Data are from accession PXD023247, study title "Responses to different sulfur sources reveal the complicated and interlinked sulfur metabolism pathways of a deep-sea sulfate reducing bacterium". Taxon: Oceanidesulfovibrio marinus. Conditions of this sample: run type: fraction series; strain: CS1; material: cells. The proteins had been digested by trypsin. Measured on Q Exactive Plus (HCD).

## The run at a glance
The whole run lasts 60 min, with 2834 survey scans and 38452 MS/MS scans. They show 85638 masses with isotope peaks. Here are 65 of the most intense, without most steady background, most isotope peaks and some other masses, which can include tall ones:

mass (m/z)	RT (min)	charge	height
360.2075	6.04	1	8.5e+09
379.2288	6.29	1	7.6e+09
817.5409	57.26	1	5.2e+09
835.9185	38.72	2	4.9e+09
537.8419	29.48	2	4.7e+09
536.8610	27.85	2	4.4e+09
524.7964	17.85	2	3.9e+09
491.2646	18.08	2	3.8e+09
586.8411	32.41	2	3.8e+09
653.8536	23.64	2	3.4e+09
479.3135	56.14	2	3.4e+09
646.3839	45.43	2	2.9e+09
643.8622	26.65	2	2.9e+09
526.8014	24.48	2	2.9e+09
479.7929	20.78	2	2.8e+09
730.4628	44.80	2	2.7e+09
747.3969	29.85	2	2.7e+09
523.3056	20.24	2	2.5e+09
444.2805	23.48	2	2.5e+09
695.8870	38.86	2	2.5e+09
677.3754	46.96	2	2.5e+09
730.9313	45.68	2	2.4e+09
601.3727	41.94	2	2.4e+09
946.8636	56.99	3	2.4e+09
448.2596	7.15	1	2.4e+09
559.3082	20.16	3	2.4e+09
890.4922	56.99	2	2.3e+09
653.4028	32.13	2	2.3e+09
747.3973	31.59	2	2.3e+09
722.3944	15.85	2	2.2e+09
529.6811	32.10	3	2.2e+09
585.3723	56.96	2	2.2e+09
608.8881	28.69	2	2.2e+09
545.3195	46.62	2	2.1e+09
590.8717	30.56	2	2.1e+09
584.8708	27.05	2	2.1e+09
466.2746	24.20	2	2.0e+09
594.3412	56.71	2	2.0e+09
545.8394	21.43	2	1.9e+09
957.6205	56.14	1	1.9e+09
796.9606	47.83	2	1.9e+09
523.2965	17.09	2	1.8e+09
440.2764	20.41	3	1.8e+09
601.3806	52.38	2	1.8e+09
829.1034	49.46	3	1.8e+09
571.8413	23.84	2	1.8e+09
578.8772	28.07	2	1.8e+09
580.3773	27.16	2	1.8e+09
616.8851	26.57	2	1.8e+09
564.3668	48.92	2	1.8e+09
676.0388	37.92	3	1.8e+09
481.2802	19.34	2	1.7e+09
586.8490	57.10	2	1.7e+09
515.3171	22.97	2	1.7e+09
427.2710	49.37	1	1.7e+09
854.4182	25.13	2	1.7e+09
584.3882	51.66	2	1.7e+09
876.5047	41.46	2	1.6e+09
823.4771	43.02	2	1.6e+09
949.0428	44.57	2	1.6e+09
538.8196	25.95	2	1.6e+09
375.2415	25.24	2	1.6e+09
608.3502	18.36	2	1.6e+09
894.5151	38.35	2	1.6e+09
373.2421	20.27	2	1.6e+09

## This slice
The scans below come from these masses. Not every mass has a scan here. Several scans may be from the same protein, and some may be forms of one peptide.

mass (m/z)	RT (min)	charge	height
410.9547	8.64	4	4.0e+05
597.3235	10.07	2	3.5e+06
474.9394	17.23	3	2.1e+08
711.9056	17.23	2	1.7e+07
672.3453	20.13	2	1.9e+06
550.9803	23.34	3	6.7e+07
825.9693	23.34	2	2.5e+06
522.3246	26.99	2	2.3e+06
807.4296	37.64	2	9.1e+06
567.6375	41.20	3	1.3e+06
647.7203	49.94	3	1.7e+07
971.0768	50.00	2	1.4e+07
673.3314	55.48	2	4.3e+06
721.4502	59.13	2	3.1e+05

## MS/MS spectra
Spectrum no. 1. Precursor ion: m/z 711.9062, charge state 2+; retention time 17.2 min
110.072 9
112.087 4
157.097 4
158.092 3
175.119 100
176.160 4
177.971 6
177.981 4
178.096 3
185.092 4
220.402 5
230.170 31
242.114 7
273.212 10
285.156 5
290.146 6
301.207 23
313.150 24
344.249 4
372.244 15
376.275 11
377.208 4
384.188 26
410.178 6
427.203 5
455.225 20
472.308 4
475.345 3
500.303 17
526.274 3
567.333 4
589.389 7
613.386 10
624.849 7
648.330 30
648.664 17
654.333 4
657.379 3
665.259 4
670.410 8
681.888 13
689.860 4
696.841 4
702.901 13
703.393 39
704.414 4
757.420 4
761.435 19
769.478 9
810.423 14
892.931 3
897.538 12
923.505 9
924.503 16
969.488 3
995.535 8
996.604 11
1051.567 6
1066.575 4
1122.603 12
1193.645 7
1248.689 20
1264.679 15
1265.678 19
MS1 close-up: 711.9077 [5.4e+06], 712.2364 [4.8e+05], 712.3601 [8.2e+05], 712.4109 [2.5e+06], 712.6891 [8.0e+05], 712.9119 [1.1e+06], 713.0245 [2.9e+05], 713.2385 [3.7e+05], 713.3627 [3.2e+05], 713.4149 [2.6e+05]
Peptide call: [TMT6plex]-AAQLGVQVHDR (prob. 0.99)
Peak assignments:
ion	m/z
immonium H	110.072
immonium R-NH3	112.087
internal-GV	157.097
y1-NH3+	158.092
y1+	175.119
intact tag	230.170
a1+	273.212
internal-GVQ	285.156
y2+	290.146
b1+	301.207
a2+	344.249
b2+	372.244
y6++	377.208
y3-NH3+	410.178
y3+	427.203
a3+	472.308
b3+	500.303
y4+	526.274
b9++	567.333
b4+	613.386
b10++	624.849
y5+	654.333
b5+	670.410
p-H2O++	702.901
p-NH3++	703.393
b6+	769.478
y7+	810.423
b7+	897.538
y8+	923.505
b8+	996.604
y9+	1051.567
y10+	1122.603
b10+	1248.689

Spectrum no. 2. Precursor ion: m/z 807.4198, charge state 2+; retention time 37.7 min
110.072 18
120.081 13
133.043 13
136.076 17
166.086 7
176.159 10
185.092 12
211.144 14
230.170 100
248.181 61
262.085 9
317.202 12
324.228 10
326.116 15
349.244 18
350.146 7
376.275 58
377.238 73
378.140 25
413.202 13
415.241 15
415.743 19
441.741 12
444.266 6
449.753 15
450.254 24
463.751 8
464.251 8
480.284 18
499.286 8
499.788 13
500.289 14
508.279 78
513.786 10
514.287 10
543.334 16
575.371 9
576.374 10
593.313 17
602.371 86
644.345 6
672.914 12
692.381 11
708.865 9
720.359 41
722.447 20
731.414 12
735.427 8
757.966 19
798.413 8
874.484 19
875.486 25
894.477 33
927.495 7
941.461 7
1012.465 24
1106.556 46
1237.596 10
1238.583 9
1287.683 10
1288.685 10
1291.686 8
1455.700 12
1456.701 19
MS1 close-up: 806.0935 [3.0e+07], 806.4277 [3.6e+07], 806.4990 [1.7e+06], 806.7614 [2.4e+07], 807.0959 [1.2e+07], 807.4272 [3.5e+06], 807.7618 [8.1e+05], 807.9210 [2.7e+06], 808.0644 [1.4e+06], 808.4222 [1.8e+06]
Peptide call: [TMT6plex]-FMPDYEPEK[TMT6plex] (prob. 0.99)
Peak assignments:
ion	m/z
immonium F	120.081
immonium Y	136.076
intact tag	230.170
a1+	349.244
y1+	376.275
b1+	377.238
a2+	480.284
b2+	508.279
y3+	602.371
b4+	720.359
y4+	731.414
p-H2O++	798.413
y5+	894.477
b6+	1012.465
y7+	1106.556
y8+	1237.596

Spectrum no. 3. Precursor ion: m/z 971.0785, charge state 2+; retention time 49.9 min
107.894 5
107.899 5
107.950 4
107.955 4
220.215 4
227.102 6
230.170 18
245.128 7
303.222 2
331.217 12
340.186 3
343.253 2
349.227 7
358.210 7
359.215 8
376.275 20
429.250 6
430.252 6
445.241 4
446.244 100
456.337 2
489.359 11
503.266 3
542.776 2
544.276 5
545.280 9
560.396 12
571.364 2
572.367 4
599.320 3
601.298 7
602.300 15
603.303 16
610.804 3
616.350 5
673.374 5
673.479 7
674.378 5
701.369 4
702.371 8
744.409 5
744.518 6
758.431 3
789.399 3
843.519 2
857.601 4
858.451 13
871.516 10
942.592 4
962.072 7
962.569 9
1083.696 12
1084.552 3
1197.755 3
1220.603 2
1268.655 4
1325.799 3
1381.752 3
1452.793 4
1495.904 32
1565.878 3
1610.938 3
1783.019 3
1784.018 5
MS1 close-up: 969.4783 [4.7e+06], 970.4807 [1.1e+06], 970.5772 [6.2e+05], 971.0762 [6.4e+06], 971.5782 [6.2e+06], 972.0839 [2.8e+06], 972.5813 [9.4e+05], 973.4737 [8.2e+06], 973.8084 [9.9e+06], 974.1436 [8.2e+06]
Peptide call: [TMT6plex]-TN[Deamidated]GLGANPELALALK[TMT6plex] (prob. 0.99)
Peak assignments:
ion	m/z
internal-PE	227.102
intact tag	230.170
a1+	303.222
b1+	331.217
internal-PEL	340.186
y1+	376.275
b2+	446.244
y2+	489.359
b3+	503.266
y3+	560.396
b4-NH3+	599.320
b4+	616.350
b5+	673.374
y4+	673.479
b6+	744.409
y5+	744.518
y6+	857.601
b7+	858.451
p-H2O++	962.072
p-NH3++	962.569
y8+	1083.696
b9+	1084.552
y11+	1325.799
b12+	1381.752
b13+	1452.793
y13+	1495.904
b14+	1565.878
y14+	1610.938

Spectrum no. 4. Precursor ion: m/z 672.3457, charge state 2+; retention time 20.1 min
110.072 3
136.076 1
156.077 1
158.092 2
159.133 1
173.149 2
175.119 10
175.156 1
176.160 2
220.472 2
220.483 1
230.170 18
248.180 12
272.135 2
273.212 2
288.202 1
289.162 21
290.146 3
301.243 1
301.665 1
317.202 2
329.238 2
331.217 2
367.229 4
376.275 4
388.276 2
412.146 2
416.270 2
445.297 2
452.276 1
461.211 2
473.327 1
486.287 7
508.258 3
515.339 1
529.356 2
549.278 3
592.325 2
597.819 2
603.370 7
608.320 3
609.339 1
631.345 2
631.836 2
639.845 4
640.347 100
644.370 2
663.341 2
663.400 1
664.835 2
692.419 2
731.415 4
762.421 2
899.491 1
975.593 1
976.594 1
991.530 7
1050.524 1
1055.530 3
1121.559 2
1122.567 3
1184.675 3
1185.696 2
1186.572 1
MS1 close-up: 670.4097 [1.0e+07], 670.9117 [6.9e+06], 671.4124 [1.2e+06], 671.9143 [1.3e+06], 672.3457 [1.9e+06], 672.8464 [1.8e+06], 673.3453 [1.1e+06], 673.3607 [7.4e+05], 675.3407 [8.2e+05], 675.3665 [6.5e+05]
Peptide call: [TMT6plex]-SVLYTM[Oxidation]DNR (prob. 0.99)
Peak assignments:
ion	m/z
immonium Y	136.076
y1-NH3+	158.092
y1+	175.119
intact tag	230.170
y2-NH3+	272.135
y2+	289.162
b1+	317.202
a2+	388.276
b2+	416.270
b3+	529.356
p-CH4SO++	640.347
p-H2O++	663.341
b4+	692.419
b7-CH4SO+	991.530
b7+	1055.530

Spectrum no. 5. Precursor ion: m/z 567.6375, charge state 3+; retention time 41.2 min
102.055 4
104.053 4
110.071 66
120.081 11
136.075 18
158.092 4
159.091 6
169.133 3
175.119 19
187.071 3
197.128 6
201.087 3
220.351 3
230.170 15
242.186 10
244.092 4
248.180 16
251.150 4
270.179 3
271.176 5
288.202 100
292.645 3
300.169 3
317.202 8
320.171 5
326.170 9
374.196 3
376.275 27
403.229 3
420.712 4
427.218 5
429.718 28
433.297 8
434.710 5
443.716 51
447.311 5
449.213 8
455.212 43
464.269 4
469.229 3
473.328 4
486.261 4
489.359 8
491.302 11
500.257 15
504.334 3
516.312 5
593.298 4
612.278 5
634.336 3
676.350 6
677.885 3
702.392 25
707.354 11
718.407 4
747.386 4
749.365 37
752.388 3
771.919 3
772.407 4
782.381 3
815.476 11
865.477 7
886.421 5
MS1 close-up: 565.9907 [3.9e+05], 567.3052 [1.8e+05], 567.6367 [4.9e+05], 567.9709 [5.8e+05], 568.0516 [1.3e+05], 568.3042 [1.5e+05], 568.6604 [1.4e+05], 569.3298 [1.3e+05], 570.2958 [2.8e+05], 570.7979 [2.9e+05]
Peptide call: [TMT6plex]-SPYGDHLWLDIR (prob. 0.99)
Peak assignments:
ion	m/z
immonium H	110.071
immonium Y	136.075
y1-NH3+	158.092
immonium W	159.091
y1+	175.119
intact tag	230.170
internal-HL	251.150
y2-NH3+	271.176
y2+	288.202
internal-LW	300.169
b1+	317.202
y3+	403.229
b6-H2O++	434.710
b6++	443.716
b7++	500.257
y4+	516.312
b8++	593.298
b4+	634.336
y5+	702.392
b10++	707.354
b5+	749.365
y6+	815.476
b6+	886.421

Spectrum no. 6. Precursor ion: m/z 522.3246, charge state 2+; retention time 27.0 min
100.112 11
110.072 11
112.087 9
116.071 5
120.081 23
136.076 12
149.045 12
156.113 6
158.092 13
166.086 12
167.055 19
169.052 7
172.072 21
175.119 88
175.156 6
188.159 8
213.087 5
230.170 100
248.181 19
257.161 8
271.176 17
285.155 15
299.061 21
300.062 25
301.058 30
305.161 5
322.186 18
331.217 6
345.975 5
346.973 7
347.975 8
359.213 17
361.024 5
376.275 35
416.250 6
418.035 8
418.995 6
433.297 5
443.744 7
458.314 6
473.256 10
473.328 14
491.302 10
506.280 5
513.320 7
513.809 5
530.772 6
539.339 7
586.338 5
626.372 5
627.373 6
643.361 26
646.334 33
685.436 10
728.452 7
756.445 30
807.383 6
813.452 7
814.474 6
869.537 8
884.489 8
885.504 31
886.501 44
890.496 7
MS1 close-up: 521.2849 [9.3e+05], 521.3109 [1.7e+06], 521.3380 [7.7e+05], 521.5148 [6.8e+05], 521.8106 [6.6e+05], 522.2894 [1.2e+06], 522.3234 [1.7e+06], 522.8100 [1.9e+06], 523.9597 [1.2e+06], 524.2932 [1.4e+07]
Peptide call: [TMT6plex]-ENIGIIR (prob. 0.99)
Peak assignments:
ion	m/z
immonium R-NH3	112.087
y1-NH3+	158.092
y1+	175.119
intact tag	230.170
y2-NH3+	271.176
internal-NIG	285.155
a1+	331.217
b1+	359.213
b2+	473.256
p-H2O++	513.320
p-NH3++	513.809
b3+	586.338
b4+	643.361
y6+	685.436
a5+	728.452
b5+	756.445
b6+	869.537

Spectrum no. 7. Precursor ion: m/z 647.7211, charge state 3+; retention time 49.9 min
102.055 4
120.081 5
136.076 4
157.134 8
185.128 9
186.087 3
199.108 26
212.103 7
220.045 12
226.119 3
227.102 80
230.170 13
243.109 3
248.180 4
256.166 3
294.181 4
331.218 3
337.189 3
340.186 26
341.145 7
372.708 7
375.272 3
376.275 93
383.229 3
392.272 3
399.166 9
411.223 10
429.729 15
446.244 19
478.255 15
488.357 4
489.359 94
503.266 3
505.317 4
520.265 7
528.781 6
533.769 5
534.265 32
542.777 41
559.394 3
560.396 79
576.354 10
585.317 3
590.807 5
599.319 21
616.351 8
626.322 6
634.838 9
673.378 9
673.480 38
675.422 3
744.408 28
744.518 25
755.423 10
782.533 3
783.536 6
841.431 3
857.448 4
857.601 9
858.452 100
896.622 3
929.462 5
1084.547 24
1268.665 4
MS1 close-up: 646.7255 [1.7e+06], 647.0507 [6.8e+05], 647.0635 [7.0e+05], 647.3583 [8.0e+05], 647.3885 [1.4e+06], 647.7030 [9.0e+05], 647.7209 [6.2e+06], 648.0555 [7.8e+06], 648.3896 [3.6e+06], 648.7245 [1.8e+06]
Same neutral mass as scan 3, at another charge and at about the same time. Shared peaks include scan 3's b7+, b9+, y1+, y2+, y3+, y4+, y5+ and y6+.
Peptide call: [TMT6plex]-TN[Deamidated]GLGANPELALALK[TMT6plex] (prob. 0.99)
Peak assignments:
ion	m/z
immonium E	102.055
internal-LA-CO	157.134
internal-LA	185.128
internal-AN	186.087
internal-PE-CO	199.108
internal-NP	212.103
internal-PE	227.102
intact tag	230.170
internal-GAN	243.109
internal-ALA	256.166
b1+	331.218
internal-PEL	340.186
internal-NPE	341.145
y1+	376.275
internal-PELA	411.223
b2+	446.244
y2+	489.359
b3+	503.266
y3+	560.396
b4-NH3+	599.319
b4+	616.351
y4+	673.480
b6+	744.408
y5+	744.518
b7-NH3+	841.431
y6+	857.601
b7+	858.452
b9+	1084.547
b11+	1268.665

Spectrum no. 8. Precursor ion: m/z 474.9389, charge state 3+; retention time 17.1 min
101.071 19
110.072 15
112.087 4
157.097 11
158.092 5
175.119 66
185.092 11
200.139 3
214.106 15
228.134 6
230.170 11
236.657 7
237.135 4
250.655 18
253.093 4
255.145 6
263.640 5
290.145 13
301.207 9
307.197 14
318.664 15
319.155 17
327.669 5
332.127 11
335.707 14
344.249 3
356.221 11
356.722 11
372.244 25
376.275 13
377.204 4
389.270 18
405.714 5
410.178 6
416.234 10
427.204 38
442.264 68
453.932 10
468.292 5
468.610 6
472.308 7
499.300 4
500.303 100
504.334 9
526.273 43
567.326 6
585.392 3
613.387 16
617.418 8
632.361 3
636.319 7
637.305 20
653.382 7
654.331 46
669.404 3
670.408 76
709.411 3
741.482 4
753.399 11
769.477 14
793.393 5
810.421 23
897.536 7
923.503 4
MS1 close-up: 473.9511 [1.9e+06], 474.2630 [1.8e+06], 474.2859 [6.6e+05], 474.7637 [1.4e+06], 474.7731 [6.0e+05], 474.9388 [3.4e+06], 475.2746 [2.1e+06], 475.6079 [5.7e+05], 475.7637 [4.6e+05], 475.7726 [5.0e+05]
The same neutral mass as scan 1, in a different charge state and at about the same time. The peaks in common include scan 1's y1+, y2+, y3+, y4+, y5+, y6++, y7+ and y8+.
Peptide call: [TMT6plex]-AAQLGVQVHDR (prob. 0.99)
Peak assignments:
ion	m/z
immonium Q	101.071
immonium H	110.072
immonium R-NH3	112.087
internal-GV	157.097
y1-NH3+	158.092
y1+	175.119
internal-VQ-CO	200.139
y3++	214.106
internal-VQ	228.134
intact tag	230.170
internal-VH	237.135
internal-HD	253.093
y4++	263.640
y2+	290.145
b1+	301.207
y5-H2O++	318.664
y5-NH3++	319.155
y5++	327.669
a2+	344.249
b2+	372.244
y6++	377.204
y7++	405.714
y3-NH3+	410.178
y3+	427.204
a3+	472.308
b3+	500.303
y4+	526.273
a4+	585.392
b4+	613.387
y5-H2O+	636.319
y5-NH3+	637.305
b5-NH3+	653.382
y5+	654.331
b5+	670.408
a6+	741.482
y6+	753.399
b6+	769.477
y7-NH3+	793.393
y7+	810.421
b7+	897.536
y8+	923.503

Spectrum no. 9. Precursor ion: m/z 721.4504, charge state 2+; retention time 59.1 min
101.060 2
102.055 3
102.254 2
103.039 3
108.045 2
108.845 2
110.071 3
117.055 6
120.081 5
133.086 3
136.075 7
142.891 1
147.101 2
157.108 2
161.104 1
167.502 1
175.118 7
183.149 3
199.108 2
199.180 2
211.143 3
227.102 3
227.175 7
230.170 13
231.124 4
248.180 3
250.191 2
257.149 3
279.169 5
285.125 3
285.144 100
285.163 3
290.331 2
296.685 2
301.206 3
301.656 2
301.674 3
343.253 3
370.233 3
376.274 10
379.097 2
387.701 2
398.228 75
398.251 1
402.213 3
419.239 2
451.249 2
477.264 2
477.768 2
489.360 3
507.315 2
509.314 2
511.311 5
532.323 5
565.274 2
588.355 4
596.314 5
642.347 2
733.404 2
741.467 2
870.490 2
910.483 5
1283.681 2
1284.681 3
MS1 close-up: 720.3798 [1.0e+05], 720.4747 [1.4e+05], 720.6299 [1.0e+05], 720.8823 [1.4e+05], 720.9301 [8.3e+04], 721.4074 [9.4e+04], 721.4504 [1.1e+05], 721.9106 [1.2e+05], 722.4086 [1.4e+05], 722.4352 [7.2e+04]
Peptide call: no peptide assigned

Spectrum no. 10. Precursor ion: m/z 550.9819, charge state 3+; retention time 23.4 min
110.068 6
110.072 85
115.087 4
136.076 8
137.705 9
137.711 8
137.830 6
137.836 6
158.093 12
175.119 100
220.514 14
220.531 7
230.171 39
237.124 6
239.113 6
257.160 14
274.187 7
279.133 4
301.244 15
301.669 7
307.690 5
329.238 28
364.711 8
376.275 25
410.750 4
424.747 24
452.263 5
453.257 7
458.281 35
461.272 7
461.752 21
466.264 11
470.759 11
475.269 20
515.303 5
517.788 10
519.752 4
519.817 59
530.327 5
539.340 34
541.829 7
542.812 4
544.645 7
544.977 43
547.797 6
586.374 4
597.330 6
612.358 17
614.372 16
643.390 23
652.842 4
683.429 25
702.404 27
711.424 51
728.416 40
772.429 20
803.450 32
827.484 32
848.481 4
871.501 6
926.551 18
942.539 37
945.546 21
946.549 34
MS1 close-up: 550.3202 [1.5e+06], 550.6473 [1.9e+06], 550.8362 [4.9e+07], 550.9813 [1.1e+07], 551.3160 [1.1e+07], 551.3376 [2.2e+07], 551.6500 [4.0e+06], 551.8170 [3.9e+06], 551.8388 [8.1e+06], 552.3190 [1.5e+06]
Peptide call: [TMT6plex]-VEPGVHTYYK[TMT6plex] (prob. 0.99)
Peak assignments:
ion	m/z
immonium H	110.072
immonium Y	136.076
intact tag	230.171
internal-HT	239.113
a1+	301.244
b1+	329.238
y1+	376.275
b6++	424.747
b2+	458.281
y5-H2O++	461.752
b7-H2O++	466.264
y5++	470.759
b7++	475.269
y2+	539.340
p-H2O+++	544.977
b8-H2O++	547.797
y8++	597.330
b4+	612.358
y9-H2O++	652.842
a5+	683.429
y3+	702.404
b5+	711.424
y4+	803.450
b6+	848.481
Probably co-isolated: [TMT6plex]-VEGVNVVR/2 at m/z 550.83, with y1+ 175.119, y2+ 274.187, b3+ 515.303, b4+ 614.372, y6+ 643.390, b5+ 728.416, y7+ 772.429, b6+ 827.484, b7+ 926.551

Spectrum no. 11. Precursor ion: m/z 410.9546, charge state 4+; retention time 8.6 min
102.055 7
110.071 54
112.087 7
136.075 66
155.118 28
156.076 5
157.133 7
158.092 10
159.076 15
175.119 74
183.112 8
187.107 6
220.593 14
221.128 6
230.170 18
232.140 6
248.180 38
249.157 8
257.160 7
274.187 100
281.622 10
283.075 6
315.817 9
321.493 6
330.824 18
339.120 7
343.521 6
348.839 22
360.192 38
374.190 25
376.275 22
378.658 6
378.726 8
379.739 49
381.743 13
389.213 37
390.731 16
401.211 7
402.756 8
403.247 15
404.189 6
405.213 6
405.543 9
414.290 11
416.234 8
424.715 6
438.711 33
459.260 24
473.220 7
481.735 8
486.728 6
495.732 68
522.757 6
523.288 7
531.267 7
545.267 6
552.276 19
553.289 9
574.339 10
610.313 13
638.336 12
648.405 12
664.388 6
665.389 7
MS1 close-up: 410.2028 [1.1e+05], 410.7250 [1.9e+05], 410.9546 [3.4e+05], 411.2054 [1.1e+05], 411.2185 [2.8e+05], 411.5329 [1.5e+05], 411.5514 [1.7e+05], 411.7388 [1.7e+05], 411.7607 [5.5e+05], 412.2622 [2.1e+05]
Peptide call: [TMT6plex]-GEHGHENVYDVR (prob. 0.99)
Peak assignments:
ion	m/z
immonium E	102.055
immonium H	110.071
immonium R-NH3	112.087
immonium Y	136.075
y1-NH3+	158.092
y1+	175.119
intact tag	230.170
y2-NH3+	257.160
y2+	274.187
b7+++	330.824
b5++	374.190
y3+	389.213
b2+	416.234
b6++	438.711
b7-H2O++	486.728
b7++	495.732
b8++	545.267
y4+	552.276
b3+	553.289
b4+	610.313

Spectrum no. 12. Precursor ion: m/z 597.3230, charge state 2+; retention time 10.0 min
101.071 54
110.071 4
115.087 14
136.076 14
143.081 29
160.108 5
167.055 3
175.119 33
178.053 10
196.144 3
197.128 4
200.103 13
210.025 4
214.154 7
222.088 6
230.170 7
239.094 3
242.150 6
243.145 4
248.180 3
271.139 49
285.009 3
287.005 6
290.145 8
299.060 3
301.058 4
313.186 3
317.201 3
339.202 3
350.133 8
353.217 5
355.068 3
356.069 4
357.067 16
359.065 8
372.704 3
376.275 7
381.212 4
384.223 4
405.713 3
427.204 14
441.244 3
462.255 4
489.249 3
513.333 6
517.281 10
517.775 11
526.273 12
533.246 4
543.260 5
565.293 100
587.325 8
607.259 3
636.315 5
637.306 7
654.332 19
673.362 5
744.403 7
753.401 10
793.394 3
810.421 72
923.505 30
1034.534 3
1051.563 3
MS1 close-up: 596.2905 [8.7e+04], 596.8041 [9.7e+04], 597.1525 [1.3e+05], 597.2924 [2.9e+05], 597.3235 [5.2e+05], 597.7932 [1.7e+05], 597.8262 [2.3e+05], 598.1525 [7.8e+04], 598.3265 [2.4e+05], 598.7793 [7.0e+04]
Against scan 8, the neutral mass is about 229.16 Da lighter. Recurring here: scan 8's y2+, y3+, y4+, y5+, y6+, y7+, y7++ and y8+. Moved by the same mass: scan 8's b2+ to 143.081, b3+ to 271.139, b4+ to 384.223, b5+ to 441.244.
Peptide call: AAQLGVQVHDR (prob. 0.99)
Peak assignments:
ion	m/z
immonium Q	101.071
immonium H	110.071
a2+	115.087
b2+	143.081
y1+	175.119
internal-AQ	200.103
internal-QL-CO	214.154
internal-QL	242.150
a3+	243.145
b3+	271.139
y2+	290.145
internal-AQL	313.186
b4+	384.223
y7++	405.713
y3+	427.204
b5+	441.244
y8++	462.255
y9-H2O++	517.281
y9-NH3++	517.775
y4+	526.273
y5-H2O+	636.315
y5-NH3+	637.306
y5+	654.332
y6+	753.401
y7-NH3+	793.394
y7+	810.421
y8+	923.505
y9-NH3+	1034.534
y9+	1051.563

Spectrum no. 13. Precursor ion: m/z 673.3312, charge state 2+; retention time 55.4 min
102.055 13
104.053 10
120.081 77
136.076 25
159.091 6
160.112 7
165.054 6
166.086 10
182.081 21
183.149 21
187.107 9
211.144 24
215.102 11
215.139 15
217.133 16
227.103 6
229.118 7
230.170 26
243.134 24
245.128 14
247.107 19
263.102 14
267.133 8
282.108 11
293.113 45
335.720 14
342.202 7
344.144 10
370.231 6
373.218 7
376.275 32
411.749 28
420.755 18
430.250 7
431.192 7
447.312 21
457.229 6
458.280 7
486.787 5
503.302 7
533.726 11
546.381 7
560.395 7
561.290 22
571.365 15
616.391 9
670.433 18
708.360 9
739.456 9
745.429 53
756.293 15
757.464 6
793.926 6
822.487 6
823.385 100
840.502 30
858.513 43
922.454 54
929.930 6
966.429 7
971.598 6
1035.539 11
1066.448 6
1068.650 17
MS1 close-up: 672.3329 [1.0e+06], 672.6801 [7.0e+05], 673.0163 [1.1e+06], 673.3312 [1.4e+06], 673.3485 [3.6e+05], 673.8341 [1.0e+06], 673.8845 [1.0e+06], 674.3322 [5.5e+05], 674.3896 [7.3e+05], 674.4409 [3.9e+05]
Peptide call: [TMT6plex]-EAMFDVLEY (prob. 0.99)
Peak assignments:
ion	m/z
immonium E	102.055
immonium M	104.053
immonium F	120.081
immonium Y	136.076
y1+	182.081
intact tag	230.170
y2-H2O+	293.113
internal-VLE	342.202
b2+	430.250
internal-DVLE	457.229
b3+	561.290
b4+	708.360
b5+	823.385
b6+	922.454
b7+	1035.539

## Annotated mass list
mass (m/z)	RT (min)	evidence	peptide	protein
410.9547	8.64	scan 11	[TMT6plex]-GEHGHENVYDVR	succinate dehydrogenase (A0A6P1ZEP4)
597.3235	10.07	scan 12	AAQLGVQVHDR	succinate dehydrogenase (A0A6P1ZEP4)
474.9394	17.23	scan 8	[TMT6plex]-AAQLGVQVHDR	succinate dehydrogenase (A0A6P1ZEP4)
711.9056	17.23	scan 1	[TMT6plex]-AAQLGVQVHDR	succinate dehydrogenase (A0A6P1ZEP4)
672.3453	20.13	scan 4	[TMT6plex]-SVLYTM[Oxidation]DNR	succinate dehydrogenase (A0A6P1ZEP4)
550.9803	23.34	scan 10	[TMT6plex]-VEPGVHTYYK[TMT6plex]	succinate dehydrogenase (A0A6P1ZEP4)
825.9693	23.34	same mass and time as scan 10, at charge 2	[TMT6plex]-VEPGVHTYYK[TMT6plex]	succinate dehydrogenase (A0A6P1ZEP4)
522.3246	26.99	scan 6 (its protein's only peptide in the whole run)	[TMT6plex]-ENIGIIR	histidine kinase (A0ABX6NEC5) (rests on one peptide)
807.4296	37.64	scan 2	[TMT6plex]-FMPDYEPEK[TMT6plex]	succinate dehydrogenase (A0A6P1ZEP4)
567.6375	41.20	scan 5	[TMT6plex]-SPYGDHLWLDIR	succinate dehydrogenase (A0A6P1ZEP4)
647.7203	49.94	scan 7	[TMT6plex]-TN[Deamidated]GLGANPELALALK[TMT6plex]	succinate dehydrogenase (A0A6P1ZEP4)
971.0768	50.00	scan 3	[TMT6plex]-TN[Deamidated]GLGANPELALALK[TMT6plex]	succinate dehydrogenase (A0A6P1ZEP4)
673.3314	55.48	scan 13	[TMT6plex]-EAMFDVLEY	succinate dehydrogenase (A0A6P1ZEP4)
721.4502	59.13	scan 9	unknown	-

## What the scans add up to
- Scans 1, 2, 3, 4, 5, 7, 8, 10, 11, 12 and 13: 8 peptides of succinate dehydrogenase (DQK91_19490, A0A6P1ZEP4). These scans cover residues 110-119, 159-178, 287-295, 320-331, 458-478 and 510-524 of its 612 residues.